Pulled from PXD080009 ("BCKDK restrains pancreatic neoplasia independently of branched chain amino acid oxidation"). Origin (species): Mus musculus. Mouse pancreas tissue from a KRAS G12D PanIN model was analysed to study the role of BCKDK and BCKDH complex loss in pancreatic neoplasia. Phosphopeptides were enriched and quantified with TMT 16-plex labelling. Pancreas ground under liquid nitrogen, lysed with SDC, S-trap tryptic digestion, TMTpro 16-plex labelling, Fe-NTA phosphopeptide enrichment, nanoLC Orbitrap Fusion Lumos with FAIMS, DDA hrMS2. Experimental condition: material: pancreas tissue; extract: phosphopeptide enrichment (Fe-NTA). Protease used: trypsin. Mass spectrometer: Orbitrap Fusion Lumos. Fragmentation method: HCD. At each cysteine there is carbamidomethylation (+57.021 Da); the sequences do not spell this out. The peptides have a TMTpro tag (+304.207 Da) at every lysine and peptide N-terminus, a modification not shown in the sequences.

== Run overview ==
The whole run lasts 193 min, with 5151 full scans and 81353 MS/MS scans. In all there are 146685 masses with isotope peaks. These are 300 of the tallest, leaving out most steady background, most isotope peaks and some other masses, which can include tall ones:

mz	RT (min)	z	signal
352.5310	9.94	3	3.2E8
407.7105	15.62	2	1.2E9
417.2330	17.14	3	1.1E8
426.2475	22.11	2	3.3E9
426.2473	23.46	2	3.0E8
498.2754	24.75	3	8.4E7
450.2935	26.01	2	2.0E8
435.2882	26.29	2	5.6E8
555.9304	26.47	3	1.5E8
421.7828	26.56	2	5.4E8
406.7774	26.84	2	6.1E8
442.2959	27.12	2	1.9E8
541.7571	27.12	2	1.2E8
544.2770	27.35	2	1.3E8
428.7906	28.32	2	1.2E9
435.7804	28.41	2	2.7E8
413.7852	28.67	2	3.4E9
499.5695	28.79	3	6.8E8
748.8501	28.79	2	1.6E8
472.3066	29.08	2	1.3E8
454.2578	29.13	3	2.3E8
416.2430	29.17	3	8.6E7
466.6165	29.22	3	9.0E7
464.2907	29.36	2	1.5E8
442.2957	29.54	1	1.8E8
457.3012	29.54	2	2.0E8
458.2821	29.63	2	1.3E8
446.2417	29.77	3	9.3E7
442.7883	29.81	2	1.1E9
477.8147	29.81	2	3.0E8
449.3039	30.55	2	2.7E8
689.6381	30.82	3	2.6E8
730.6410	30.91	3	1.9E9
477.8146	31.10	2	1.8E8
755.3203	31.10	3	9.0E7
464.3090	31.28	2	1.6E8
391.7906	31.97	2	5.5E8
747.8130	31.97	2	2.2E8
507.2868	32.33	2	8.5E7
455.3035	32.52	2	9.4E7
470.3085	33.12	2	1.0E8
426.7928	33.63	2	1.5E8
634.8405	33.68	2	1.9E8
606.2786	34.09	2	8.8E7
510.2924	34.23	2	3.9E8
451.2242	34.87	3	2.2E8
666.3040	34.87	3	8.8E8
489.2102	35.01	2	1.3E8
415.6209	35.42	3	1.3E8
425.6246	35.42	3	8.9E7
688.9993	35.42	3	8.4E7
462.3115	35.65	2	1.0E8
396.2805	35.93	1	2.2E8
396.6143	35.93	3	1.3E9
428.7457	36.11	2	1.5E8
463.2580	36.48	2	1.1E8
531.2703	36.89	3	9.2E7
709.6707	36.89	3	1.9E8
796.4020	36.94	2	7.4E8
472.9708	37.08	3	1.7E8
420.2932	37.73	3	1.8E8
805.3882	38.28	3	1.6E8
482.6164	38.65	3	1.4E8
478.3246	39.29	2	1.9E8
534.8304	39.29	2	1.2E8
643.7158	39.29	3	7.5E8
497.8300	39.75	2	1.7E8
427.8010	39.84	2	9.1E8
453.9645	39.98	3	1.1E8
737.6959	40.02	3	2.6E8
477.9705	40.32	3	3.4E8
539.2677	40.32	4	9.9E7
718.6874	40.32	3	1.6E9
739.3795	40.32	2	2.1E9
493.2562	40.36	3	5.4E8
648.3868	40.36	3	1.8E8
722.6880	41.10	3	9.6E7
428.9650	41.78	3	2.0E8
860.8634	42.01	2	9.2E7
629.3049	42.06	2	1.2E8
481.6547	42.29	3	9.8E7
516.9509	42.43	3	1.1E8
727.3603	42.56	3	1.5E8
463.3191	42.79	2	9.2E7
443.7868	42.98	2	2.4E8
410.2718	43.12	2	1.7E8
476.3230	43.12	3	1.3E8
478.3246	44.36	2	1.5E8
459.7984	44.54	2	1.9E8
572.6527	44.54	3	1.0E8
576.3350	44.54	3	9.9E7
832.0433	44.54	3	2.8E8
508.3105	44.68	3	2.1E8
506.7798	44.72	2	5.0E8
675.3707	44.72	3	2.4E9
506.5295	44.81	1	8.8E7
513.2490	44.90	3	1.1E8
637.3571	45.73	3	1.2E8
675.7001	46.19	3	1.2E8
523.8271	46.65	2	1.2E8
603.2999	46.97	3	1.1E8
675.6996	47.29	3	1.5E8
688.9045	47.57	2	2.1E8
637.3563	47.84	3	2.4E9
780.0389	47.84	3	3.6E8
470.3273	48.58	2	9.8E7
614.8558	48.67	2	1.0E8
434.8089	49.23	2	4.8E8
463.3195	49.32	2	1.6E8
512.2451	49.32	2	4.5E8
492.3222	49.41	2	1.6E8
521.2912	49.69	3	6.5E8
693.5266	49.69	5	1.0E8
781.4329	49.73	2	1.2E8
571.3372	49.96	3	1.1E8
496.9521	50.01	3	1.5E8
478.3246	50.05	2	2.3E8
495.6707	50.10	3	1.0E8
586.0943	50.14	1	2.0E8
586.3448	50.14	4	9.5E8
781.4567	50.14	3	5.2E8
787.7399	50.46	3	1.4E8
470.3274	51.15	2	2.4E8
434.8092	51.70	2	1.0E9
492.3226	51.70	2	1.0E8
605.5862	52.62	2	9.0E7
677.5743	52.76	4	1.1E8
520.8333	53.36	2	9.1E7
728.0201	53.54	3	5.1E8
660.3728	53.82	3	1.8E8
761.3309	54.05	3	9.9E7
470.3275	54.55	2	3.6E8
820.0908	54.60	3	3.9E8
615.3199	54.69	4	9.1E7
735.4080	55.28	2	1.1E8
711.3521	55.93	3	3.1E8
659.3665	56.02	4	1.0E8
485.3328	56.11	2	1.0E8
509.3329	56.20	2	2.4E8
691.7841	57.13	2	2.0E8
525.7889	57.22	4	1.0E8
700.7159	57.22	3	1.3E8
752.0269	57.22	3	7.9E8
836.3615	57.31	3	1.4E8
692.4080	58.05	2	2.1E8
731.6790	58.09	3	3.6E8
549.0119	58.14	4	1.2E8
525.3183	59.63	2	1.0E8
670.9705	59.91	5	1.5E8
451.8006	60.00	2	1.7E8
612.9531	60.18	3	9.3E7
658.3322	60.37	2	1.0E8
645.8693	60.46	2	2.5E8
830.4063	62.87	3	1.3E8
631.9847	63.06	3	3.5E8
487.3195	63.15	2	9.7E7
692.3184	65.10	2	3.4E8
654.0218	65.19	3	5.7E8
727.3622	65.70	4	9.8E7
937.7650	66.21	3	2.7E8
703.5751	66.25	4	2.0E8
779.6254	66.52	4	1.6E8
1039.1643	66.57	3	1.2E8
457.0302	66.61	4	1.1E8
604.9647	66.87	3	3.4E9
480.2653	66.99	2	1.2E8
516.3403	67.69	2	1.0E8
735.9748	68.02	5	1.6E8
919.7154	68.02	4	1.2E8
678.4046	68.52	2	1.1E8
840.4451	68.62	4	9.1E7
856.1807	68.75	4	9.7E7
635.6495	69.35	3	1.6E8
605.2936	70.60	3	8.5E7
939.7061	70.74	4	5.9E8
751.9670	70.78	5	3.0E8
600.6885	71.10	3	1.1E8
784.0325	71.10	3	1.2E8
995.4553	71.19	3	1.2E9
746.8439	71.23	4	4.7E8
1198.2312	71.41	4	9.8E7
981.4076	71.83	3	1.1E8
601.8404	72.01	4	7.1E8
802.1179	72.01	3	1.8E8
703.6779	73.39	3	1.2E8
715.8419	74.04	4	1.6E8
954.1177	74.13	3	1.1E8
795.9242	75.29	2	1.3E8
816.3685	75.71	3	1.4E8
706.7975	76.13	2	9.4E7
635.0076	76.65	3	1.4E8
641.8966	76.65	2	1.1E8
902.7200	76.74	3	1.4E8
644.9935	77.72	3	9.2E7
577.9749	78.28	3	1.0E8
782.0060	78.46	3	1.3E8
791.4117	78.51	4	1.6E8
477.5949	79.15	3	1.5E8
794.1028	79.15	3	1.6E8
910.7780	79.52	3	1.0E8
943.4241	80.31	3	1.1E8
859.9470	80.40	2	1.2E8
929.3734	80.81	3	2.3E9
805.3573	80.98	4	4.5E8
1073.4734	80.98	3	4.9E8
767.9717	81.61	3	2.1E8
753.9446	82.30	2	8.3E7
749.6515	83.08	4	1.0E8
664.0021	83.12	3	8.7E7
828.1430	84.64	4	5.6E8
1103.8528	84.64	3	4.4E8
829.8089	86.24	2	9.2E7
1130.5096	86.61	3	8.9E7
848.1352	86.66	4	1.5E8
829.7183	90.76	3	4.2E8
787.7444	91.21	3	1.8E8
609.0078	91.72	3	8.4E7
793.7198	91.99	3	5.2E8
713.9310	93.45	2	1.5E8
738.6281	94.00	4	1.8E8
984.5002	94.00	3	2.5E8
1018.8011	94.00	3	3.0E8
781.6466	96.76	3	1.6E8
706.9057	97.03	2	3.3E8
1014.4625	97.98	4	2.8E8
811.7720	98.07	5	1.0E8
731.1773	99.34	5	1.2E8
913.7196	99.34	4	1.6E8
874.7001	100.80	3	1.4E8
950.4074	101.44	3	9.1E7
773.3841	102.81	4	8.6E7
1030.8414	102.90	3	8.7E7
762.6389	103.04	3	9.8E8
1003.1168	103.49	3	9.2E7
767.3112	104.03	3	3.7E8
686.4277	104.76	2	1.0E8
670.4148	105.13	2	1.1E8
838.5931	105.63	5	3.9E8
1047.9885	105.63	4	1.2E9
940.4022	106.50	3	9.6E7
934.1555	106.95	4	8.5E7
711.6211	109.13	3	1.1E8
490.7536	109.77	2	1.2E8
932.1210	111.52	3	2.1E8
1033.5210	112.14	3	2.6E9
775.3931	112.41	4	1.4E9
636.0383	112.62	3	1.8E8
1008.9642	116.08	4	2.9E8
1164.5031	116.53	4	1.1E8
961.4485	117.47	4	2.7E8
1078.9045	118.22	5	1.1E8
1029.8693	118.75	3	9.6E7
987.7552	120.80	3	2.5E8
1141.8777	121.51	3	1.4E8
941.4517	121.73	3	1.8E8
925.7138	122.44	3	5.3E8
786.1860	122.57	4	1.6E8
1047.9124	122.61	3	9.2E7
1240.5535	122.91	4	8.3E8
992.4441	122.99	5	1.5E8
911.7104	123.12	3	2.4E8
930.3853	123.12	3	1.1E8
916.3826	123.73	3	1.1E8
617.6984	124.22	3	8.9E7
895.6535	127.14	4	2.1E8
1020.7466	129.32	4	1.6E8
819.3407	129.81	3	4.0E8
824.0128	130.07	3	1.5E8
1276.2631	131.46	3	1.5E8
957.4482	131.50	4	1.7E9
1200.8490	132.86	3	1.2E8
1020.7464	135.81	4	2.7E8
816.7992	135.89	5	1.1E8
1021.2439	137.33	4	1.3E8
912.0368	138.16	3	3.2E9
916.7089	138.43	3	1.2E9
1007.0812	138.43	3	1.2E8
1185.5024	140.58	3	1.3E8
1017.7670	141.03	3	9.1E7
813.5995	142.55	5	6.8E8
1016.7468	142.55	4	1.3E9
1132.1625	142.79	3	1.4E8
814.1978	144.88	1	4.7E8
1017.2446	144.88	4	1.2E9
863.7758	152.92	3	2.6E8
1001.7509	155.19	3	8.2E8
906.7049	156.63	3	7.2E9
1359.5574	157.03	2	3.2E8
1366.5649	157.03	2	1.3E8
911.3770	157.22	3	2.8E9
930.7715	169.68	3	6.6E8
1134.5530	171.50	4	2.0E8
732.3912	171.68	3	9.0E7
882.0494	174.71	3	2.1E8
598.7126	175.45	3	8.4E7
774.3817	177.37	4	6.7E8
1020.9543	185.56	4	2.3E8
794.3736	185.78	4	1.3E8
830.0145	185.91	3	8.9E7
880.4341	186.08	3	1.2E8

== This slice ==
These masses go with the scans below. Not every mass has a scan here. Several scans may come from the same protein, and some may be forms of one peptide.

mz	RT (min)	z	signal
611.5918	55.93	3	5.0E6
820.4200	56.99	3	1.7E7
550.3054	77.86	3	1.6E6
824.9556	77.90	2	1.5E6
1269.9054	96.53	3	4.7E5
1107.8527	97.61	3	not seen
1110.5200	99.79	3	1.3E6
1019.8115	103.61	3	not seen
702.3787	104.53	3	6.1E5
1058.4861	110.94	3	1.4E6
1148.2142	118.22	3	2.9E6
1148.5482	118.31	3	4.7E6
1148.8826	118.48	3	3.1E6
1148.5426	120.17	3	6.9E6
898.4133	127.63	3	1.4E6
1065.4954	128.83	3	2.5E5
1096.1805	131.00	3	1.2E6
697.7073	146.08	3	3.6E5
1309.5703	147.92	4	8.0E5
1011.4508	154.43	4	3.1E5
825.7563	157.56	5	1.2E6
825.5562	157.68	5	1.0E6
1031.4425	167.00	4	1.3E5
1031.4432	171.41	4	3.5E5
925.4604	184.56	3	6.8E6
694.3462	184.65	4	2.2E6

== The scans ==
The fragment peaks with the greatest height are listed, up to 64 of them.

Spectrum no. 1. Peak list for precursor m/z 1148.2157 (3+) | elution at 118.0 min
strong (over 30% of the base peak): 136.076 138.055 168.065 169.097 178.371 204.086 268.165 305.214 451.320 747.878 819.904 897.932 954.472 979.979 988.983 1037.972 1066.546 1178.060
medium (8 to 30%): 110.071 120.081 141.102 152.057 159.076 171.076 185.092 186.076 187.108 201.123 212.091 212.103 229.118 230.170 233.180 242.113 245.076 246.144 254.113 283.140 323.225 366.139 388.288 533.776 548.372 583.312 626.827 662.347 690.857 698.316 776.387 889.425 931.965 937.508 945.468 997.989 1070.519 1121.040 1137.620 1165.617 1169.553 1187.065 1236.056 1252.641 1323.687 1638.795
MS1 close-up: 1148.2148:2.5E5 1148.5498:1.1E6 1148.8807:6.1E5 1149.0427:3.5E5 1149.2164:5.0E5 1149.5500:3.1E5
Best match: RSPYEEVSAGNGSSS[Phospho]LSYTNPAVVTTSANL (0.60); RSPYEEVSAGNGSS[Phospho]SLSYTNPAVVTTSANL (0.30)
The doubt is over which residue is modified.
Matched peaks (top candidate):
- Imm-Y, 136.076
- y2-NH3, 229.118
- y2, 246.144
- int PAV, 268.165
- int NPA, 283.140
- intact tag, 305.214
- b6^2, 533.776
- b7^2, 583.312
- b8^2, 626.827
- b9^2, 662.347
- b10^2, 690.857
- b11^2, 747.878
- b12^2, 776.387
- b13^2, 819.904
- b15-H3PO4^2, 897.932
- b5, 937.508
- b16-H3PO4^2, 954.472
- b17-H3PO4^2, 997.989
- b17-H2O^2, 1037.972
- b6, 1066.546
- a7, 1137.620
- b7, 1165.617
- b20-H3PO4^2, 1187.065
- b20^2, 1236.056
- b8, 1252.641
- b9, 1323.687
- b13, 1638.795

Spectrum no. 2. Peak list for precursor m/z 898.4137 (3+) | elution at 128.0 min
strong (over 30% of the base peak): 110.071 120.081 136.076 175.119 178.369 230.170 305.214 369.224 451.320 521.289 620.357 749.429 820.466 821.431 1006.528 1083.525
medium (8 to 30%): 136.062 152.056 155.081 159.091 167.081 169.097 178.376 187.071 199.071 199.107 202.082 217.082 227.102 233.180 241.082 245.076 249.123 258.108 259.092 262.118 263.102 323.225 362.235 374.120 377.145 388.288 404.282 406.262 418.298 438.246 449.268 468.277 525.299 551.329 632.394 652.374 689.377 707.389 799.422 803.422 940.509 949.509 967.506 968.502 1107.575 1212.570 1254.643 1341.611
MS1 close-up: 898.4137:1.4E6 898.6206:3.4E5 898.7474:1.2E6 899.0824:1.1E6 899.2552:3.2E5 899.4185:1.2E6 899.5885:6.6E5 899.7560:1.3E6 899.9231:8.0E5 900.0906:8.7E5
Best match: TDVSNFDEEFTGEAPTLS[Phospho]PPR (0.99)
Matched peaks:
- Imm-F, 120.081
- int AP, 169.097
- y1, 175.119
- int GE, 187.071
- int PT, 199.107
- int SN, 202.082
- int DE-CO, 217.082
- int EE-H2O, 241.082
- int DE, 245.076
- int FT, 249.123
- int GEA, 258.108
- int EE, 259.092
- int NF, 262.118
- int FD, 263.102
- intact tag, 305.214
- y3, 369.224
- int DEE, 374.120
- int NFD, 377.145
- b1, 406.262
- y4-H3PO4, 438.246
- b2, 521.289
- y5-H3PO4, 551.329
- b3, 620.357
- y6-H3PO4, 652.374
- b4-H2O, 689.377
- b4, 707.389
- y7-H3PO4, 749.429
- b5-H2O, 803.422
- y8-H3PO4, 820.466
- b5, 821.431
- a6, 940.509
- y9-H3PO4, 949.509
- b6, 968.502
- y10-H3PO4, 1006.528
- b7, 1083.525
- y11-H3PO4, 1107.575
- b8, 1212.570
- y12-H3PO4, 1254.643
- b9, 1341.611

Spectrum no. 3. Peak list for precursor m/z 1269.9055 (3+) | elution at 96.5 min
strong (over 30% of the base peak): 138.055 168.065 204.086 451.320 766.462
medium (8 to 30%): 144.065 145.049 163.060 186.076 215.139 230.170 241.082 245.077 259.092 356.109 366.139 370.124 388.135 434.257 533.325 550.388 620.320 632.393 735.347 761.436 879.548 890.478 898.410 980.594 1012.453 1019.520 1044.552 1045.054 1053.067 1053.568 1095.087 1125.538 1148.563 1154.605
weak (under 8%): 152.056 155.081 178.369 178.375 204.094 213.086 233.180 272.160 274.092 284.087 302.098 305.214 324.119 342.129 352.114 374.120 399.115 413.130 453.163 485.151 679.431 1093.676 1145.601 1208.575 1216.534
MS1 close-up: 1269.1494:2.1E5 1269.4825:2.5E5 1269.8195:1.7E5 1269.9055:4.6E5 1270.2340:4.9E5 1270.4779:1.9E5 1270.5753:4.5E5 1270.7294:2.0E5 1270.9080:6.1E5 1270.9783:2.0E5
Best match: EADDYN[Glycan:HexNAc2Hex8]LTISEVK (0.90)
Matched peaks:
- oxonium HexNAc fragment, 138.055
- oxonium HexNAc fragment, 144.065
- oxonium HexNAc-2H2O, 168.065
- oxonium HexNAc-H2O, 186.076
- oxonium HexNAc, 204.086
- int LT, 215.139
- int ADD, 302.098
- intact tag, 305.214
- oxonium HexHexNAc, 366.139
- b1, 434.257
- y1, 451.320
- y2, 550.388
- b3, 620.320
- y3, 679.431
- b4, 735.347
- y4, 766.462
- y5, 879.548
- b5, 898.410
- y6, 980.594
- b6, 1012.453
- Y0^2, 1053.067
- Y0^2 13C, 1053.568
- y7, 1093.676
- b7, 1125.538
- Y1^2, 1154.605
- b8-H2O, 1208.575

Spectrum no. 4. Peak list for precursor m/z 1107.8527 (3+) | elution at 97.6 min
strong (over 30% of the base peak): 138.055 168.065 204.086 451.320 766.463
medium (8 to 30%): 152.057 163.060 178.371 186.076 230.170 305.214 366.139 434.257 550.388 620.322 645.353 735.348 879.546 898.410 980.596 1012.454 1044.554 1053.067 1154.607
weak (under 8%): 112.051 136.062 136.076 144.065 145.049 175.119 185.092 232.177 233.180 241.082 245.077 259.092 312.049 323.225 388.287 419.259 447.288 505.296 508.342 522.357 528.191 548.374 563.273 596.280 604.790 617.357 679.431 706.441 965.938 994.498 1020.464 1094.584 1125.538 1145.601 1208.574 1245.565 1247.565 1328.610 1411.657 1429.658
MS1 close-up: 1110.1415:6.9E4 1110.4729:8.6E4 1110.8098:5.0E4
Best match: EADDYN[Glycan:HexNAc2Hex5]LTISEVK (0.90)
Matched peaks:
- Imm-Y, 136.076
- oxonium HexNAc fragment, 138.055
- oxonium HexNAc fragment, 144.065
- oxonium HexNAc-2H2O, 168.065
- oxonium HexNAc-H2O, 186.076
- oxonium HexNAc, 204.086
- intact tag, 305.214
- oxonium HexHexNAc, 366.139
- b1, 434.257
- y1, 451.320
- b2, 505.296
- oxonium Hex2HexNAc, 528.191
- y2, 550.388
- b3, 620.322
- y3, 679.431
- b4, 735.348
- y4, 766.463
- y5, 879.546
- b5, 898.410
- y6, 980.596
- b6, 1012.454
- Y0^2, 1053.067
- b7, 1125.538
- Y1^2, 1154.607
- b8-H2O, 1208.574

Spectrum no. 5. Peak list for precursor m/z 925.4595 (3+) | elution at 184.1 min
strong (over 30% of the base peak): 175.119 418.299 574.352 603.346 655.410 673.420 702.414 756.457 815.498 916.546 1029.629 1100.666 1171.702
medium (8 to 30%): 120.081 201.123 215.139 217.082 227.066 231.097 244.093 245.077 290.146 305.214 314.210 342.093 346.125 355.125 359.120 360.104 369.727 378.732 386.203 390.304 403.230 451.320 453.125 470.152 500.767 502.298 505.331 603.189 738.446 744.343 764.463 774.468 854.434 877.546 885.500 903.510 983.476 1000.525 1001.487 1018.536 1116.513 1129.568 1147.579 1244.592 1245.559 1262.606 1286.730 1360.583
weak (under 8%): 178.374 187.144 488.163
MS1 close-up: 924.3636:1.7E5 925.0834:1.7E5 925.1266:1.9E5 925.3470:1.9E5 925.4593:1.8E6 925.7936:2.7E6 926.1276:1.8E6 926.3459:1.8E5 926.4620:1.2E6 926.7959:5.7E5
Best match: LSS[Phospho]VTEDEDQDAALTIVTVLDR (0.98)
Matched peaks:
- y1, 175.119
- int LT-CO, 187.144
- int VT, 201.123
- int LT, 215.139
- int ED-CO, 217.082
- int ED-H2O, 227.066
- int TE, 231.097
- int DQ, 244.093
- int ED, 245.077
- y2, 290.146
- intact tag, 305.214
- int DED-H2O, 342.093
- int TED, 346.125
- int DQD, 359.120
- int DED, 360.104
- y3-NH3, 386.203
- a1, 390.304
- y3, 403.230
- b1, 418.299
- int DEDQ, 488.163
- y4, 502.298
- b2, 505.331
- b3-H3PO4, 574.352
- y5, 603.346
- b4-H3PO4, 673.420
- y6, 702.414
- b5-H3PO4, 774.468
- y7, 815.498
- b5-H2O, 854.434
- b6-H3PO4, 903.510
- y8, 916.546
- b6-H2O, 983.476
- b6, 1001.487
- b7-H3PO4, 1018.536
- y9, 1029.629
- y10, 1100.666
- b7, 1116.513
- b8-H3PO4, 1147.579
- y11, 1171.702
- b8, 1245.559
- b9-H3PO4, 1262.606
- y12, 1286.730
- b9, 1360.583

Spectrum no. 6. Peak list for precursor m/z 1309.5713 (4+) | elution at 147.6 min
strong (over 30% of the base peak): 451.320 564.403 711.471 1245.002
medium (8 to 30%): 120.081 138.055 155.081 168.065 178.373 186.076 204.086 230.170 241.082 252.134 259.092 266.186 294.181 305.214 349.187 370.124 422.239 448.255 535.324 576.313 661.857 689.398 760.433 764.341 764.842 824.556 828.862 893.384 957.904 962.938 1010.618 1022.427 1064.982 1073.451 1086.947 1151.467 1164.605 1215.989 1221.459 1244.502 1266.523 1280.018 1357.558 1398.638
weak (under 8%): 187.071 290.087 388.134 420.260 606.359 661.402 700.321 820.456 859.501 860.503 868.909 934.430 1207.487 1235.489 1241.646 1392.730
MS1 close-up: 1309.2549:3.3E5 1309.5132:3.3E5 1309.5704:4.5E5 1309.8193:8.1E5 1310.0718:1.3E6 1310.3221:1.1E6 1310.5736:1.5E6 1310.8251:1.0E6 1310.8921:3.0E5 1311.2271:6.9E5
Best match: RYEEEEEEEEEEEEEEGAPGPPVQLAVDDS[Phospho]S[Phospho]DEGELFLK (0.90)
Matched peaks:
- Imm-F, 120.081
- int PG, 155.081
- int EG, 187.071
- int EE-H2O, 241.082
- int PGP, 252.134
- int EE, 259.092
- int PPV, 294.181
- intact tag, 305.214
- int PGPP, 349.187
- int EEE-H2O, 370.124
- int EEE, 388.134
- int PPVQ, 422.239
- int PGPPV, 448.255
- y1, 451.320
- int PPVQL, 535.324
- y2, 564.403
- int PGPPVQ, 576.313
- int PPVQLA, 606.359
- y3, 711.471
- b9^2, 764.341
- b9^2 13C, 764.842
- y4, 824.556
- b10^2, 828.862
- b11^2, 893.384
- b12^2, 957.904
- y6, 1010.618
- b13^2, 1022.427
- b14^2, 1086.947
- b15^2, 1151.467
- b16-NH3^2, 1207.487
- b16^2, 1215.989
- b17-H2O^2, 1235.489
- b17^2, 1244.502
- b17^2 13C, 1245.002
- b18^2, 1280.018
- b8, 1398.638

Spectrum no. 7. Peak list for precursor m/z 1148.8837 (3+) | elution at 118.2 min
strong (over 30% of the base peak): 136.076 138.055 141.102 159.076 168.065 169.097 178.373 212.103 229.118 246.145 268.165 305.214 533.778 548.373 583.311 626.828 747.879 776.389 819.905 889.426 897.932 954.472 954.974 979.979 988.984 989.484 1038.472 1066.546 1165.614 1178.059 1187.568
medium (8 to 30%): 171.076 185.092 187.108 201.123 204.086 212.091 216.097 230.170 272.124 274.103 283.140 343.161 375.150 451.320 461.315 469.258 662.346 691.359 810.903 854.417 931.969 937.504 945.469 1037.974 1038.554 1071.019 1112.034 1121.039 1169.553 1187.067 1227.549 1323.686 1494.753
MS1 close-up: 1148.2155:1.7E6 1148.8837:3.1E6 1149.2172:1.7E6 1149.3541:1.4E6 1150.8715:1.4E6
Best match: RSPYEEVSAGNGSS[Phospho]SLSYTNPAVVTTSANL picked at isotope +2 (0.50); RSPYEEVSAGNGS[Phospho]SSLSYTNPAVVTTSANL picked at isotope +2 (0.25); RSPYEEVSAGNGSSS[Phospho]LSYTNPAVVTTSANL picked at isotope +2 (0.10)
The doubt is over which residue is modified.
Matched peaks (top candidate):
- Imm-Y, 136.076
- int SAG, 216.097
- y2-NH3, 229.118
- y2, 246.145
- int PAV, 268.165
- int NPA, 283.140
- intact tag, 305.214
- b1, 461.315
- b5^2, 469.258
- b6^2, 533.778
- b7^2, 583.311
- b8^2, 626.828
- b9^2, 662.346
- b11^2, 747.879
- b12^2, 776.389
- b13-H2O^2, 810.903
- b13^2, 819.905
- b14-H3PO4^2, 854.417
- b15-H3PO4^2, 897.932
- b5, 937.504
- b16-H3PO4^2, 954.472
- b16-H3PO4^2 13C, 954.974
- b17-H2O^2, 1037.974
- b17-NH3^2, 1038.472
- a6, 1038.554
- b6, 1066.546
- b7, 1165.614
- b20-H3PO4^2, 1187.067
- b20-H3PO4^2 13C, 1187.568
- b20-NH3^2, 1227.549
- b9, 1323.686
- b11, 1494.753

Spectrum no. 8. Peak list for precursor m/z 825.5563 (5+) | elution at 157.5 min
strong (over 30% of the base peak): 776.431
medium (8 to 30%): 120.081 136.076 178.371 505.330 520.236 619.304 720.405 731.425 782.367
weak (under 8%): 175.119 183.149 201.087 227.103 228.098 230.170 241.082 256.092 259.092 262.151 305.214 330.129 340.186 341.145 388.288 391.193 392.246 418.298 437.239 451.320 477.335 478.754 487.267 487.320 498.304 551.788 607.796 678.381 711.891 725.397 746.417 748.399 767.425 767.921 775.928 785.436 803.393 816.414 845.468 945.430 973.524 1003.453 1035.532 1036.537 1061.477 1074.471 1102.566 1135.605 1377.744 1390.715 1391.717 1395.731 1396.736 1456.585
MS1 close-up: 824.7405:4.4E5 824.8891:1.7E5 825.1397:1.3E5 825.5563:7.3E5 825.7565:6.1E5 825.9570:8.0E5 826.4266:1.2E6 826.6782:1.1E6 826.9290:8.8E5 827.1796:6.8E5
Best match: SLPENQEEAEEVFDPPIELS[Phospho]S[Phospho]DEEYYVEESR picked at isotope +1 (0.90)
Matched peaks:
- Imm-F, 120.081
- Imm-Y, 136.076
- y1, 175.119
- y2, 262.151
- intact tag, 305.214
- int EEA, 330.129
- int LPE, 340.186
- int PEN, 341.145
- y3, 391.193
- b1, 392.246
- int PPIE, 437.239
- a2, 477.335
- b2-H2O, 487.320
- b2, 505.330
- y4, 520.236
- y5, 619.304
- b4, 731.425
- y6, 782.367
- b5, 845.468
- y7, 945.430
- b6, 973.524
- y8, 1074.471
- b7, 1102.566

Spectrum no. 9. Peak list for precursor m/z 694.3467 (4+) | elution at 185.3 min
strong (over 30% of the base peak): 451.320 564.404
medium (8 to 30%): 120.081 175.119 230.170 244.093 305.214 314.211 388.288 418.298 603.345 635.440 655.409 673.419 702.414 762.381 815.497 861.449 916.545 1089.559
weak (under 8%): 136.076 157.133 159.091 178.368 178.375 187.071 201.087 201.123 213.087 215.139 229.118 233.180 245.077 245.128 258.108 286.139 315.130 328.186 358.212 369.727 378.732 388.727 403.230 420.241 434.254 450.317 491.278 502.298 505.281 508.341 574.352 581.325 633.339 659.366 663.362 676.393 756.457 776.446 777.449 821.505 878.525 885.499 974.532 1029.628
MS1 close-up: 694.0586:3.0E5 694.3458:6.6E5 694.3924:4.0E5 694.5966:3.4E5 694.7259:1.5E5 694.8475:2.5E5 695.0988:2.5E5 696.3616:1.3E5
Same neutral mass as scan 5, in a different charge state. Shared peaks include that scan's y1, y3, y4, y5, y6, y7, y8 and y9.
Best match: LSS[Phospho]VTEDEDQDAALTIVTVLDR (0.55); LS[Phospho]SVTEDEDQDAALTIVTVLDR (0.35); LSSVT[Phospho]EDEDQDAALTIVTVLDR (0.05)
The doubt is over which residue is modified.
Matched peaks (top candidate):
- y1, 175.119
- int DAA, 258.108
- intact tag, 305.214
- int QDA, 315.130
- int VLD, 328.186
- y3, 403.230
- b1, 418.298
- y4, 502.298
- b3-H3PO4, 574.352
- y5, 603.345
- b4-H3PO4, 673.419
- y6, 702.414
- y7, 815.497
- y8, 916.545
- y9, 1029.628

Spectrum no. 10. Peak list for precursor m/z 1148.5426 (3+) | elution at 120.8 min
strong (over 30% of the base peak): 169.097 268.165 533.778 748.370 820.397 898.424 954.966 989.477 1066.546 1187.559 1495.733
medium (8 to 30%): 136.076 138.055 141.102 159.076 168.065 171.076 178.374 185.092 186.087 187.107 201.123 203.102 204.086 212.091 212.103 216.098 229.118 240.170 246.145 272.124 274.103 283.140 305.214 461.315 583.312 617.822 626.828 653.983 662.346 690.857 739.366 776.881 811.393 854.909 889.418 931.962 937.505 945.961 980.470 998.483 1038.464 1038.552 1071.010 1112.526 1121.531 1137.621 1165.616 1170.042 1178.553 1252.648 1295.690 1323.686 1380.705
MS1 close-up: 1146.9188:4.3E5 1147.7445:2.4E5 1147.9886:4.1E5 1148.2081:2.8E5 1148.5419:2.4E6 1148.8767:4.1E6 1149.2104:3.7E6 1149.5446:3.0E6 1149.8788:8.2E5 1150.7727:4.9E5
Best match: RSPYEEVSAGN[Deamidated]GS[Phospho]SSLSYTNPAVVTTSANL (0.80); none of these (0.20)
Matched peaks:
- Imm-Y, 136.076
- int PA-CO, 141.102
- int SA, 159.076
- int PA, 169.097
- int SP, 185.092
- int AN, 186.087
- int VS, 187.107
- int SL, 201.123
- int TT, 203.102
- int NP, 212.103
- int TN, 216.098
- y2-NH3, 229.118
- y2, 246.145
- int PAV, 268.165
- int NPA, 283.140
- intact tag, 305.214
- b1, 461.315
- b6^2, 533.778
- b7^2, 583.312
- b8-H2O^2, 617.822
- b8^2, 626.828
- b9^2, 662.346
- b10^2, 690.857
- b11-H2O^2, 739.366
- b11^2, 748.370
- b12^2, 776.881
- b13-H3PO4^2, 811.393
- b14-H3PO4^2, 854.909
- b15-H3PO4^2, 898.424
- b5, 937.505
- b16-H3PO4^2, 954.966
- b17-H3PO4^2, 998.483
- b17-H2O^2, 1038.464
- a6, 1038.552
- b6, 1066.546
- a7, 1137.621
- b7, 1165.616
- b20-H3PO4^2, 1187.559
- b8, 1252.648
- a9, 1295.690
- b9, 1323.686
- b10, 1380.705
- b11, 1495.733

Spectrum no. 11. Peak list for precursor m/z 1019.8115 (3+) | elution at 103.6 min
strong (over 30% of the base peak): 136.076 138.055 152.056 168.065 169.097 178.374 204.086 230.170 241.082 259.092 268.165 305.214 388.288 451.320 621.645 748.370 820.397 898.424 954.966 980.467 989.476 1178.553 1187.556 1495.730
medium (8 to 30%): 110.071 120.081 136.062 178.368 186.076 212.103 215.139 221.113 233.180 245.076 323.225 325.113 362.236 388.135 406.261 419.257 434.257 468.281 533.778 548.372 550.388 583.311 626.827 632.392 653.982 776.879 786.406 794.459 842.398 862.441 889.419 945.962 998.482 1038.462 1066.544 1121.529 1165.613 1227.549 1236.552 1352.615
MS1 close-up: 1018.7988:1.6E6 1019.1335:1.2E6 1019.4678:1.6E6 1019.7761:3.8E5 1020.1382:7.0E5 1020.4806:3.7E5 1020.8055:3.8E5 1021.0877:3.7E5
Best match: RSPYEEVSAGNGSSSLSY[Phospho]TNPAVVTT (0.10); RSPYEEVSAGNGSSSLS[Phospho]YTNPAVVTT (0.10); RSPYEEVSAGNGSSSLSYT[Phospho]NPAVVTT (0.05); none of these (0.75)
The doubt is over which residue is modified.
Matched peaks (top candidate):
- Imm-Y, 136.076
- y2, 221.113
- intact tag, 305.214
- b6^2, 533.778
- b7^2, 583.311
- b8^2, 626.827
- b15-NH3^2, 898.424
- b16-NH3^2, 954.966
- b17-NH3^2, 998.482
- b6, 1066.544
- b7, 1165.613

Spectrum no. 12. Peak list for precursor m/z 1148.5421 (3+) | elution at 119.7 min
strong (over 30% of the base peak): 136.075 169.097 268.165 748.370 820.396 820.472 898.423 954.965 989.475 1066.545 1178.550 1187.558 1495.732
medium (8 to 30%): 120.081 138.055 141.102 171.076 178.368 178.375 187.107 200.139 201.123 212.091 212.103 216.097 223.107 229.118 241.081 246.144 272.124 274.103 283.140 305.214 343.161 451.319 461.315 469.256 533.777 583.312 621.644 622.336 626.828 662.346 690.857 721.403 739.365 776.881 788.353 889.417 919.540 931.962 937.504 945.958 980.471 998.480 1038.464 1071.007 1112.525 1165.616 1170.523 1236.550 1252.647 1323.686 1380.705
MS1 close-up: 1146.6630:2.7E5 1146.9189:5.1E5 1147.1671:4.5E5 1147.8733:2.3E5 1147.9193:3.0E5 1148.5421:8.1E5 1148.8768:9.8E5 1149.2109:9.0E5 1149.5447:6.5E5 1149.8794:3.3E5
Best match: RSPYEEVSAGN[Deamidated]GS[Phospho]SSLSYTNPAVVTTSANL (0.75); none of these (0.25)
Matched peaks:
- Imm-Y, 136.075
- int PA-CO, 141.102
- int PA, 169.097
- int VS, 187.107
- int SL, 201.123
- int NP, 212.103
- int TN, 216.097
- y2-NH3, 229.118
- y2, 246.144
- int PAV, 268.165
- int NPA, 283.140
- intact tag, 305.214
- b1, 461.315
- b5^2, 469.256
- b6^2, 533.777
- b7^2, 583.312
- b8^2, 626.828
- b9^2, 662.346
- b10^2, 690.857
- b11-H2O^2, 739.365
- b11^2, 748.370
- b12^2, 776.881
- b15-H3PO4^2, 898.423
- b5, 937.504
- b16-H3PO4^2, 954.965
- b17-H3PO4^2, 998.480
- b17-H2O^2, 1038.464
- b6, 1066.545
- b7, 1165.616
- b19-H2O^2, 1170.523
- b20-H3PO4^2, 1187.558
- b20^2, 1236.550
- b8, 1252.647
- b9, 1323.686
- b10, 1380.705
- b11, 1495.732

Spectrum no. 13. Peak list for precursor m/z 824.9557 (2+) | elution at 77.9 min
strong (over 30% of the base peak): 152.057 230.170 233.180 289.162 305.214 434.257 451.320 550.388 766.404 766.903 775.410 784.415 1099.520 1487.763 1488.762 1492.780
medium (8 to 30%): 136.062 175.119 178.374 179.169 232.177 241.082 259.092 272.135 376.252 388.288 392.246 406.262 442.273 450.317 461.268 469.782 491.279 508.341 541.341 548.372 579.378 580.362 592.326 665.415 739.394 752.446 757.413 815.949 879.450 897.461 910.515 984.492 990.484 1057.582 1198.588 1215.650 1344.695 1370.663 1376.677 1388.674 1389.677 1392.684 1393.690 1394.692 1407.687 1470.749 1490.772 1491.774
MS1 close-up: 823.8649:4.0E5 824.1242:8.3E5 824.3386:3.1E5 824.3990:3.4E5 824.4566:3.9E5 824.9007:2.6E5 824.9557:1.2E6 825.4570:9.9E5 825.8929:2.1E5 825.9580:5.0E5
Best match: EGTFSASDVK (0.99)
Matched peaks:
- intact tag, 305.214
- a1, 406.262
- b1, 434.257
- y1, 451.320
- b2, 491.279
- y2, 550.388
- b3, 592.326
- y3, 665.415
- b4, 739.394
- y4, 752.446
- parent-H2O^2, 815.949
- b6-H2O, 879.450
- b6, 897.461
- y6, 910.515
- b7, 984.492
- y7, 1057.582
- b8, 1099.520
- b9, 1198.588
- y9, 1215.650

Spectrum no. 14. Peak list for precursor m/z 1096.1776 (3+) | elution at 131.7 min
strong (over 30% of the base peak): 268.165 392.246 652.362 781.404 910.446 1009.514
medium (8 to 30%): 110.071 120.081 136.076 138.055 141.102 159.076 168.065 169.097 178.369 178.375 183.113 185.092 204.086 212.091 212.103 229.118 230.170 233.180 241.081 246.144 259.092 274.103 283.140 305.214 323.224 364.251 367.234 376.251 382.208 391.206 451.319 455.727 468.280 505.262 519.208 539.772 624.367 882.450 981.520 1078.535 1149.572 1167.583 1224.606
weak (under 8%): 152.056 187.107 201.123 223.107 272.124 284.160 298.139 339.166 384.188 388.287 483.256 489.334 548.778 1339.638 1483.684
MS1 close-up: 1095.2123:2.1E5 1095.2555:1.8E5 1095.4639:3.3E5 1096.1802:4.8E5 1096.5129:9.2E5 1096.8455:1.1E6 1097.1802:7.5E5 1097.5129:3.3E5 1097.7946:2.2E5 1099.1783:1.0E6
Best match: SPYEEVSAGNGSSSLS[Phospho]YTNPAVVTTSANL (0.15); SPYEEVSAGNGSSS[Phospho]LSYTNPAVVTTSANL (0.15); SPYEEVSAGNGSS[Phospho]SLSYTNPAVVTTSANL (0.10); SPYEEVSAGNGS[Phospho]SSLSYTNPAVVTTSANL (0.10); none of these (0.50)
The doubt is over which residue is modified.
Matched peaks (top candidate):
- Imm-Y, 136.076
- int PA-CO, 141.102
- int SA, 159.076
- int PA, 169.097
- int SL-H2O, 183.113
- int VS, 187.107
- int SL, 201.123
- int NP, 212.103
- y2-NH3, 229.118
- int EE-H2O, 241.081
- y2, 246.144
- int EE, 259.092
- int PAV, 268.165
- int NPA, 283.140
- intact tag, 305.214
- a1, 364.251
- int PAVV, 367.234
- int NPAV, 382.208
- int TNPA, 384.188
- b1, 392.246
- int PAVVT, 468.280
- y5, 505.262
- int PYEE, 519.208
- a3, 624.367
- b3, 652.362
- b4, 781.404
- a5, 882.450
- b5, 910.446
- a6, 981.520
- b6, 1009.514
- b7-H2O, 1078.535
- b8-H2O, 1149.572
- b8, 1167.583
- b9, 1224.606

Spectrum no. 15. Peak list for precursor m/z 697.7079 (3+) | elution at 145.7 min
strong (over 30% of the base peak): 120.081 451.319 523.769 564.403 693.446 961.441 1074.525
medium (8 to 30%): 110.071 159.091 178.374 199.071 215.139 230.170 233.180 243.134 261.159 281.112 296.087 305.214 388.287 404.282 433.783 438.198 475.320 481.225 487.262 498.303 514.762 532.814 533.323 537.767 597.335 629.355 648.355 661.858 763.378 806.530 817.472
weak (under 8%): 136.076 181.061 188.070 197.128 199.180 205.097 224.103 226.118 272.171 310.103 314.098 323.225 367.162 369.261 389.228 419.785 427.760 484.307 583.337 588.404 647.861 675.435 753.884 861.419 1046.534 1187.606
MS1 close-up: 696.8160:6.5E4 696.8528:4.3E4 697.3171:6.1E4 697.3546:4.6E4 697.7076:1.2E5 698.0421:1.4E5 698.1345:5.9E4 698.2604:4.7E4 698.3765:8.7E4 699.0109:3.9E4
Best match: VEDDES[Phospho]LLLELK (0.99)
Matched peaks:
- int LE-CO, 215.139
- int LE, 243.134
- intact tag, 305.214
- b1, 404.282
- y1, 451.319
- b2, 533.323
- y2, 564.403
- b3, 648.355
- y3-H2O, 675.435
- y3, 693.446
- b4, 763.378
- y4, 806.530
- b6-H3PO4, 961.441
- b7-H3PO4, 1074.525
- b8-H3PO4, 1187.606

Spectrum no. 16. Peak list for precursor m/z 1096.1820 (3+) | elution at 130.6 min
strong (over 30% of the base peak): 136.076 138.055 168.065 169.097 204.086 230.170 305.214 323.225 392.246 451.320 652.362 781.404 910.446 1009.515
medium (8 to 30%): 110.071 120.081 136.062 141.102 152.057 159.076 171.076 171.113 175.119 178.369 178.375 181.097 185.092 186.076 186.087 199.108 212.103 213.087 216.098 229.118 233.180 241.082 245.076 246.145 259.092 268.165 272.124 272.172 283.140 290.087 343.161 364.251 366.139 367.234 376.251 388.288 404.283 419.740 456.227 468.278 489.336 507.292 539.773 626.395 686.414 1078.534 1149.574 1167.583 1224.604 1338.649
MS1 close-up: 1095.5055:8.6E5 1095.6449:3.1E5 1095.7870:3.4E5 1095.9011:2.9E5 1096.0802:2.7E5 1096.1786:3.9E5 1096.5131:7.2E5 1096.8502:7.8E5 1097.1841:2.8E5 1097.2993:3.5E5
Best match: SPYEEVSAGNGSSS[Phospho]LSYTNPAVVTTSANL (0.15); SPYEEVSAGNGSSSLS[Phospho]YTNPAVVTTSANL (0.15); SPYEEVSAGNGS[Phospho]SSLSYTNPAVVTTSANL (0.15); SPYEEVSAGNGSS[Phospho]SLSYTNPAVVTTSANL (0.10); none of these (0.45)
The doubt is over which residue is modified.
Matched peaks (top candidate):
- Imm-Y, 136.076
- int SAG, 216.098
- y2-NH3, 229.118
- y2, 246.145
- int PAV, 268.165
- int NPA, 283.140
- intact tag, 305.214
- a1, 364.251
- int PAVV, 367.234
- b1, 392.246
- int PAVVT, 468.278
- b3, 652.362
- b4, 781.404
- b5, 910.446
- b6, 1009.515
- b7-H2O, 1078.534
- b8-H2O, 1149.574
- b8, 1167.583
- b9, 1224.604
- b10, 1338.649

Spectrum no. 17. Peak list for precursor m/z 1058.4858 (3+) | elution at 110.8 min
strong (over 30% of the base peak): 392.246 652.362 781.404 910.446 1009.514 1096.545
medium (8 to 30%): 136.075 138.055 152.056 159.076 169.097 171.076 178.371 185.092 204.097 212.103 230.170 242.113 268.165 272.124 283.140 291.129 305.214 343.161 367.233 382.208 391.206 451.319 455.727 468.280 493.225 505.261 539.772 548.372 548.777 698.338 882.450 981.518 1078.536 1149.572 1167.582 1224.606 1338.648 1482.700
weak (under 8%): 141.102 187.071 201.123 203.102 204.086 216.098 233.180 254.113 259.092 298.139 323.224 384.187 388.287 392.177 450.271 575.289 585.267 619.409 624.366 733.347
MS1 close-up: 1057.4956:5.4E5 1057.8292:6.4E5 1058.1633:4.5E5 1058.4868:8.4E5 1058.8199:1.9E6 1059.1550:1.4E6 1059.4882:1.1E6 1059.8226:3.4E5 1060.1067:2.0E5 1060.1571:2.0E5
Best match: SPYEEVSAGNGSSSLS[Phospho]YTNPAVVTTSAN (0.25); SPYEEVSAGNGSSS[Phospho]LSYTNPAVVTTSAN (0.25); SPYEEVSAGNGSSSLSYT[Phospho]NPAVVTTSAN (0.25); SPYEEVSAGNGSS[Phospho]SLSYTNPAVVTTSAN (0.15)
The doubt is over which residue is modified.
Matched peaks (top candidate):
- Imm-Y, 136.075
- int PA-CO, 141.102
- int SA, 159.076
- int PA, 169.097
- int TT-H2O, 185.092
- y2-NH3, 187.071
- int SL, 201.123
- int TT, 203.102
- y2, 204.097
- int NP, 212.103
- int TN, 216.098
- int EE, 259.092
- int PAV, 268.165
- int NPA, 283.140
- y3, 291.129
- intact tag, 305.214
- int PAVV, 367.233
- int NPAV, 382.208
- int TNPA, 384.187
- y4, 392.177
- b1, 392.246
- int PAVVT, 468.280
- y5, 493.225
- a3, 624.366
- b3, 652.362
- b4, 781.404
- a5, 882.450
- b5, 910.446
- a6, 981.518
- b6, 1009.514
- b7-H2O, 1078.536
- b7, 1096.545
- b8-H2O, 1149.572
- b8, 1167.582
- b9, 1224.606
- b10, 1338.648
- b12, 1482.700

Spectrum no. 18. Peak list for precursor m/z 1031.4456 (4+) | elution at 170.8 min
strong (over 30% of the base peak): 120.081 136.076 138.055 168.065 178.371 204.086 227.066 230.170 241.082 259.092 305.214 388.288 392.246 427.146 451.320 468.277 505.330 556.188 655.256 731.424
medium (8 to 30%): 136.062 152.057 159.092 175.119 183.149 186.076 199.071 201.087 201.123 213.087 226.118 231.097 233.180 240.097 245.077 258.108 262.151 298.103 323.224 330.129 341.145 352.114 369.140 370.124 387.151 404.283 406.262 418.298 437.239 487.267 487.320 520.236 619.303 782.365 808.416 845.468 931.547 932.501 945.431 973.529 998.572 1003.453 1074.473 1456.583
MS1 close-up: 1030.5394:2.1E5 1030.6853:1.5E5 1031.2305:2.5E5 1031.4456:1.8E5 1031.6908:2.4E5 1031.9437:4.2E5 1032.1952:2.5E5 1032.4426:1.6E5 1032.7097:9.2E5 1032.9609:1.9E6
Best match: SLPENQEEAEEVFDPPIELS[Phospho]S[Phospho]DEEYYVEESR (0.90)
Matched peaks:
- Imm-F, 120.081
- Imm-Y, 136.076
- y1, 175.119
- y2, 262.151
- intact tag, 305.214
- int EEA, 330.129
- int PEN, 341.145
- int QEE-H2O, 369.140
- int QEE, 387.151
- b1, 392.246
- int PPIE, 437.239
- b2-H2O, 487.320
- b2, 505.330
- y4, 520.236
- y5, 619.303
- b4, 731.424
- y6, 782.365
- b5, 845.468
- y7, 945.431
- b6, 973.529
- y8, 1074.473

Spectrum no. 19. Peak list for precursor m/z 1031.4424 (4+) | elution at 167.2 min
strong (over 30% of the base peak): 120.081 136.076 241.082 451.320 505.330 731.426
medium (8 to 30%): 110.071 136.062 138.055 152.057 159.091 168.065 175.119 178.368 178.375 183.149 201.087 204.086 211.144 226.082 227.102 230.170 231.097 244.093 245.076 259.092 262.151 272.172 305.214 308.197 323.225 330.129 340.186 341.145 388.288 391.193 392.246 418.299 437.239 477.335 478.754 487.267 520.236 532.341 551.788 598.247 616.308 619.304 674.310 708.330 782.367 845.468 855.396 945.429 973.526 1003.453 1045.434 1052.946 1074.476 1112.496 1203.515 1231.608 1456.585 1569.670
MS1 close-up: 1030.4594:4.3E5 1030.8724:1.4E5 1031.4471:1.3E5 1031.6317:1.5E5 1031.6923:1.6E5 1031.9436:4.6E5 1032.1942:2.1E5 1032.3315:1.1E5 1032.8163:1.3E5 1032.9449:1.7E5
Same precursor as scan 18, but 4 min earlier. The peaks in common include that scan's b6, y1, y2, y4, y5, y6, y7 and y8.
Best match: SLPENQEEAEEVFDPPIELS[Phospho]S[Phospho]DEEYYVEESR (0.99)
Matched peaks:
- Imm-F, 120.081
- Imm-Y, 136.076
- y1, 175.119
- y2, 262.151
- intact tag, 305.214
- int PPI, 308.197
- int EEA, 330.129
- int LPE, 340.186
- int PEN, 341.145
- y3, 391.193
- b1, 392.246
- int PPIE, 437.239
- a2, 477.335
- b2, 505.330
- y4, 520.236
- int PENQE, 598.247
- y5, 619.304
- b4, 731.426
- y6, 782.367
- b5, 845.468
- y7, 945.429
- b6, 973.526
- y8, 1074.476
- y9, 1203.515
- b8, 1231.608

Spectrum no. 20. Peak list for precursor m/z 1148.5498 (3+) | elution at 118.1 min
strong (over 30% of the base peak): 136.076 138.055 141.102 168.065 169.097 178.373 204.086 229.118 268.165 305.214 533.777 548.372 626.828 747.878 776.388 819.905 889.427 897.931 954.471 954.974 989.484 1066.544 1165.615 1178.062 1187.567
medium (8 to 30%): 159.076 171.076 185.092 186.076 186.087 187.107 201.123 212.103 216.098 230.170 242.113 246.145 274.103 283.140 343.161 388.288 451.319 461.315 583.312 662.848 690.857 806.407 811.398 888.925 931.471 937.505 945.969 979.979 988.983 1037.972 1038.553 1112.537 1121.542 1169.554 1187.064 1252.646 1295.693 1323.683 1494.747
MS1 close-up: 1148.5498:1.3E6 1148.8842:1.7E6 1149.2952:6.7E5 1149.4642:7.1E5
Best match: RSPYEEVSAGNGSSS[Phospho]LSYTNPAVVTTSANL picked at isotope +1 (0.55); RSPYEEVSAGNGSS[Phospho]SLSYTNPAVVTTSANL picked at isotope +1 (0.30); none of these (0.15)
The doubt is over which residue is modified.
Matched peaks (top candidate):
- Imm-Y, 136.076
- int SAG, 216.098
- y2-NH3, 229.118
- y2, 246.145
- int PAV, 268.165
- int NPA, 283.140
- intact tag, 305.214
- b1, 461.315
- b6^2, 533.777
- b7^2, 583.312
- b8^2, 626.828
- b10^2, 690.857
- b11^2, 747.878
- b12^2, 776.388
- b13-NH3^2, 811.398
- b13^2, 819.905
- b15-H3PO4^2, 897.931
- b5, 937.505
- b16-H3PO4^2, 954.471
- b16-H3PO4^2 13C, 954.974
- b17-H2O^2, 1037.972
- a6, 1038.553
- b6, 1066.544
- b7, 1165.615
- b20-H3PO4^2, 1187.064
- b20-H3PO4^2 13C, 1187.567
- b8, 1252.646
- a9, 1295.693
- b9, 1323.683
- b11, 1494.747

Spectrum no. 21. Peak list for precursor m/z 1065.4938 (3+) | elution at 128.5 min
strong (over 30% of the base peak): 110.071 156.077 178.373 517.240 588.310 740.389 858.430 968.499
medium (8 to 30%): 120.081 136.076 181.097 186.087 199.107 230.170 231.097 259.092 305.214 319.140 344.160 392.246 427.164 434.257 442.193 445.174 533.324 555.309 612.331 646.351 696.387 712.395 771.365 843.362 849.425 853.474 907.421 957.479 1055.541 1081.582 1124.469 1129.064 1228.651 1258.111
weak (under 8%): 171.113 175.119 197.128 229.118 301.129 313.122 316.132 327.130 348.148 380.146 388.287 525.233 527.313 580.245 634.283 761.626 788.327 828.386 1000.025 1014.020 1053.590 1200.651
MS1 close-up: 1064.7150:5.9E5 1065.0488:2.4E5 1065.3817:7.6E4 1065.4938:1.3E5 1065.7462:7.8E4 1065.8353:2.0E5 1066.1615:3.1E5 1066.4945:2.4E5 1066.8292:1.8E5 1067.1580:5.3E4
Best match: SYGQLDIFPTQDTYHPMSEYPTYH (0.99)
Matched peaks:
- Imm-H, 110.071
- Imm-F, 120.081
- Imm-Y, 136.076
- y1, 156.077
- int PT-CO, 171.113
- int PT-H2O, 181.097
- int GQ, 186.087
- int PT, 199.107
- int LD, 229.118
- y2-H2O, 301.129
- intact tag, 305.214
- int PMS, 316.132
- y2, 319.140
- int DTY, 380.146
- b1, 392.246
- int PTQD, 442.193
- int PMSE, 445.174
- y4, 517.240
- int YPTY, 525.233
- a2, 527.313
- b2, 555.309
- b3, 612.331
- a4, 712.395
- b4, 740.389
- b5, 853.474
- b6, 968.499
- a7, 1053.590
- b7, 1081.582
- y9, 1124.469
- a8, 1200.651
- b8, 1228.651

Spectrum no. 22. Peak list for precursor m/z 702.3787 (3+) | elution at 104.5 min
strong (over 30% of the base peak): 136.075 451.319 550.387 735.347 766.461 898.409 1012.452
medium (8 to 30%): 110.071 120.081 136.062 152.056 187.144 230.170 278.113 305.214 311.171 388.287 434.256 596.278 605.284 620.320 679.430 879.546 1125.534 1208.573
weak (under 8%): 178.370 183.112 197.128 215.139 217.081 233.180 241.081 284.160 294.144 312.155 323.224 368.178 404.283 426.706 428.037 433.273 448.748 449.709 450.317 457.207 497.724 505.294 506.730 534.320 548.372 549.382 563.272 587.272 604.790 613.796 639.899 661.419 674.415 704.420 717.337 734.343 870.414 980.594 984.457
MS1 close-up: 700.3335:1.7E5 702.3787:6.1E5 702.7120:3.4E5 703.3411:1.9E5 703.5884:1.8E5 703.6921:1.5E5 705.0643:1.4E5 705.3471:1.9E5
Best match: EADDYNLTISEVK (0.99)
Matched peaks:
- Imm-Y, 136.075
- int LT-CO, 187.144
- int LT-H2O, 197.128
- int LT, 215.139
- int SE, 217.081
- int YN, 278.113
- intact tag, 305.214
- b1, 434.256
- y1, 451.319
- b2, 505.294
- y2, 550.387
- b3, 620.320
- y3-H2O, 661.419
- y3, 679.430
- b4-H2O, 717.337
- b4, 735.347
- y4, 766.461
- a5, 870.414
- y5, 879.546
- b5, 898.409
- y6, 980.594
- a6, 984.457
- b6, 1012.452
- b7, 1125.534
- b8-H2O, 1208.573

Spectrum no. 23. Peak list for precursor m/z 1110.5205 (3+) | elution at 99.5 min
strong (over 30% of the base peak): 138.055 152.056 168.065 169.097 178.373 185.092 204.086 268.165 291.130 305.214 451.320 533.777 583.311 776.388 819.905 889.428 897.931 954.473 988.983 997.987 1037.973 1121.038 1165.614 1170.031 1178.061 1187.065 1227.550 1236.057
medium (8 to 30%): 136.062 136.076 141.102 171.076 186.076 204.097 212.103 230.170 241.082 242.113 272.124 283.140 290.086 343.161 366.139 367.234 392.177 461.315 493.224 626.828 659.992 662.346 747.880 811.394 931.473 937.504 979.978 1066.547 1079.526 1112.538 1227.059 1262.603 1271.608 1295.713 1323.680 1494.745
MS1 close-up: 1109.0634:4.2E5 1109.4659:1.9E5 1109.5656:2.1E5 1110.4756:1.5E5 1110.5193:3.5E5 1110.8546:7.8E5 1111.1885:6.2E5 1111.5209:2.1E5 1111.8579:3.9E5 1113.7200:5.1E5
Best match: RSPYEEVSAGNGSSS[Phospho]LSYTNPAVVTTSAN (0.65); RSPYEEVSAGNGSS[Phospho]SLSYTNPAVVTTSAN (0.30)
The doubt is over which residue is modified.
Matched peaks (top candidate):
- Imm-Y, 136.076
- int PA-CO, 141.102
- int PA, 169.097
- int SP, 185.092
- y2, 204.097
- int NP, 212.103
- int PAV, 268.165
- int NPA, 283.140
- y3, 291.130
- intact tag, 305.214
- int PAVV, 367.234
- y4, 392.177
- b1, 461.315
- y5, 493.224
- b6^2, 533.777
- b7^2, 583.311
- b8^2, 626.828
- b9^2, 662.346
- b11^2, 747.880
- b12^2, 776.388
- b13-NH3^2, 811.394
- b13^2, 819.905
- b15-H3PO4^2, 897.931
- b5, 937.504
- b16-H3PO4^2, 954.473
- b17-H3PO4^2, 997.987
- b17-H2O^2, 1037.973
- b6, 1066.547
- b18-H3PO4^2, 1079.526
- b7, 1165.614
- b19-H2O^2, 1170.031
- b20-H3PO4^2, 1187.065
- b20-H2O^2, 1227.059
- b20-NH3^2, 1227.550
- b20^2, 1236.057
- b9, 1323.680
- b11, 1494.745

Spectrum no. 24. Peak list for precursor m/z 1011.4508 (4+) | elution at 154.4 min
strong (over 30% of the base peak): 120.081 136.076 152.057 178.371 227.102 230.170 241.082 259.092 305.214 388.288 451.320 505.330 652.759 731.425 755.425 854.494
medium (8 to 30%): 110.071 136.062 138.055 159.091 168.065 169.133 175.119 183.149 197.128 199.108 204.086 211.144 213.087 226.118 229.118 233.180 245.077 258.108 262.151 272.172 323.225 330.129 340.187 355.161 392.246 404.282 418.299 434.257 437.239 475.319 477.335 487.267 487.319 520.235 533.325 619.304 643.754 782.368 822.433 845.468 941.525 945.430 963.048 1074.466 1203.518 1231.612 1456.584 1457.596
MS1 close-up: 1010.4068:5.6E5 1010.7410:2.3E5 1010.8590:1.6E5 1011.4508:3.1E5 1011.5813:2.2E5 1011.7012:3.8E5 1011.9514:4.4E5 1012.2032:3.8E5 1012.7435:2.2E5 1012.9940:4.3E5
Best match: SLPENQEEAEEVFDPPIELS[Phospho]SDEEYYVEESR (0.45); SLPENQEEAEEVFDPPIELSS[Phospho]DEEYYVEESR (0.40)
The doubt is over which residue is modified.
Matched peaks (top candidate):
- Imm-F, 120.081
- Imm-Y, 136.076
- y1, 175.119
- y2, 262.151
- intact tag, 305.214
- int EEA, 330.129
- int LPE, 340.187
- b1, 392.246
- int PPIE, 437.239
- a2, 477.335
- b2-H2O, 487.319
- b2, 505.330
- y4, 520.235
- y5, 619.304
- b4, 731.425
- y6, 782.368
- b5, 845.468
- y7, 945.430
- y8, 1074.466
- y9, 1203.518
- b8, 1231.612

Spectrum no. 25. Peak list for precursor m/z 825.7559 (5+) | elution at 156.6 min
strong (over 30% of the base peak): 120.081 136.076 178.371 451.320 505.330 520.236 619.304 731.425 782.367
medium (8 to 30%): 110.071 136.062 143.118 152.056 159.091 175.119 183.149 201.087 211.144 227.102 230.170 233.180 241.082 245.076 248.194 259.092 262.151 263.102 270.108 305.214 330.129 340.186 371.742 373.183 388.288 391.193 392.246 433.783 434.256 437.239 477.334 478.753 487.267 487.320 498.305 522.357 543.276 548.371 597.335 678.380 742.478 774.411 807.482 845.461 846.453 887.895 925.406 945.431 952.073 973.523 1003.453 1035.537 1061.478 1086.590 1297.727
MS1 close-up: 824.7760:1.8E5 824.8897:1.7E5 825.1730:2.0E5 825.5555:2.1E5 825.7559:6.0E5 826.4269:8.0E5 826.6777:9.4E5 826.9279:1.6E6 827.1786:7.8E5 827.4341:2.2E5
Best match: SLPENQEEAEEVFDPPIELS[Phospho]S[Phospho]DEEYYVEESR picked at isotope +2 (0.85); none of these (0.15)
Matched peaks:
- Imm-F, 120.081
- Imm-Y, 136.076
- y1, 175.119
- int LP-CO, 183.149
- int EA, 201.087
- int LP, 211.144
- int PE, 227.102
- int EE-H2O, 241.082
- int DE, 245.076
- int EE, 259.092
- y2, 262.151
- int FD, 263.102
- intact tag, 305.214
- int EEA, 330.129
- int LPE, 340.186
- y3-H2O, 373.183
- y3, 391.193
- b1, 392.246
- int PPIE, 437.239
- a2, 477.334
- b2-H2O, 487.320
- b2, 505.330
- y4, 520.236
- y5, 619.304
- b4, 731.425
- y6, 782.367
- b5, 845.461
- y7, 945.431
- b6, 973.523

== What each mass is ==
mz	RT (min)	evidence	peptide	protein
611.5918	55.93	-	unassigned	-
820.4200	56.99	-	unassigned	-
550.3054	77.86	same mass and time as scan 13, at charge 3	EGTFSASDVK	Muc1
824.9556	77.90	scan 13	EGTFSASDVK	Muc1
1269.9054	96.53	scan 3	EADDYN[Glycan:HexNAc2Hex8]LTISEVK	Muc1
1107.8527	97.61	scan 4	EADDYN[Glycan:HexNAc2Hex5]LTISEVK	Muc1
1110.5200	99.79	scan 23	RSPYEEVSAGNGSSS[Phospho]LSYTNPAVVTTSAN (site uncertain)	Muc1
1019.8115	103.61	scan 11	RSPYEEVSAGNGSSSLSY[Phospho]TNPAVVTT (only a guess)	Muc1, if the peptide is right
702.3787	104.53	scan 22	EADDYNLTISEVK	Muc1
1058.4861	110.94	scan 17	SPYEEVSAGNGSSSLS[Phospho]YTNPAVVTTSAN (site uncertain)	Muc1
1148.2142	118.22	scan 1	RSPYEEVSAGNGSSS[Phospho]LSYTNPAVVTTSANL (site uncertain)	Muc1
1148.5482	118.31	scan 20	RSPYEEVSAGNGSSS[Phospho]LSYTNPAVVTTSANL picked at isotope +1 (site uncertain)	Muc1
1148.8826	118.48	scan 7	RSPYEEVSAGNGSS[Phospho]SLSYTNPAVVTTSANL picked at isotope +2 (site uncertain)	Muc1
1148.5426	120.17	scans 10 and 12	RSPYEEVSAGN[Deamidated]GS[Phospho]SSLSYTNPAVVTTSANL (uncertain)	Muc1, if the peptide is right
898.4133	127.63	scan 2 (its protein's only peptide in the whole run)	TDVSNFDEEFTGEAPTLS[Phospho]PPR	Pkn1 (rests on one peptide)
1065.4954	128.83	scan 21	SYGQLDIFPTQDTYHPMSEYPTYH	Muc1
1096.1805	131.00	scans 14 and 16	SPYEEVSAGNGSSSLS[Phospho]YTNPAVVTTSANL (only a guess)	Muc1, if the peptide is right
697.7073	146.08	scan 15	VEDDES[Phospho]LLLELK	Cavin4
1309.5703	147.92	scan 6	RYEEEEEEEEEEEEEEGAPGPPVQLAVDDS[Phospho]S[Phospho]DEGELFLK	Kri1
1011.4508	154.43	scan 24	SLPENQEEAEEVFDPPIELS[Phospho]SDEEYYVEESR (site uncertain)	Cavin4
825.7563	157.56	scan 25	SLPENQEEAEEVFDPPIELS[Phospho]S[Phospho]DEEYYVEESR picked at isotope +2	Cavin4
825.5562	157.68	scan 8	SLPENQEEAEEVFDPPIELS[Phospho]S[Phospho]DEEYYVEESR picked at isotope +1	Cavin4
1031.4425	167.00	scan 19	SLPENQEEAEEVFDPPIELS[Phospho]S[Phospho]DEEYYVEESR	Cavin4
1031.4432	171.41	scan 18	SLPENQEEAEEVFDPPIELS[Phospho]S[Phospho]DEEYYVEESR	Cavin4
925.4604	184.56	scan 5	LSS[Phospho]VTEDEDQDAALTIVTVLDR	Cavin4
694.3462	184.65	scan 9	LSS[Phospho]VTEDEDQDAALTIVTVLDR (site uncertain)	Cavin4

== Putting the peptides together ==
- Scans 1, 3, 4, 7, 13, 17, 20, 21, 22 and 23: 6 peptides of Mucin-1 (Muc1, Q02496). These scans cover residues 485-494, 503-515, 565-588 and 601-630 of its 630 residues. Scans 10, 11, 12, 14 and 16 may belong here too.
- Scans 5, 8, 9, 15, 18, 19, 24 and 25: 3 peptides of Caveolae-associated protein 4 (Cavin4, A2AMM0). These scans cover residues 18-39, 152-182 and 348-359 of its 362 residues.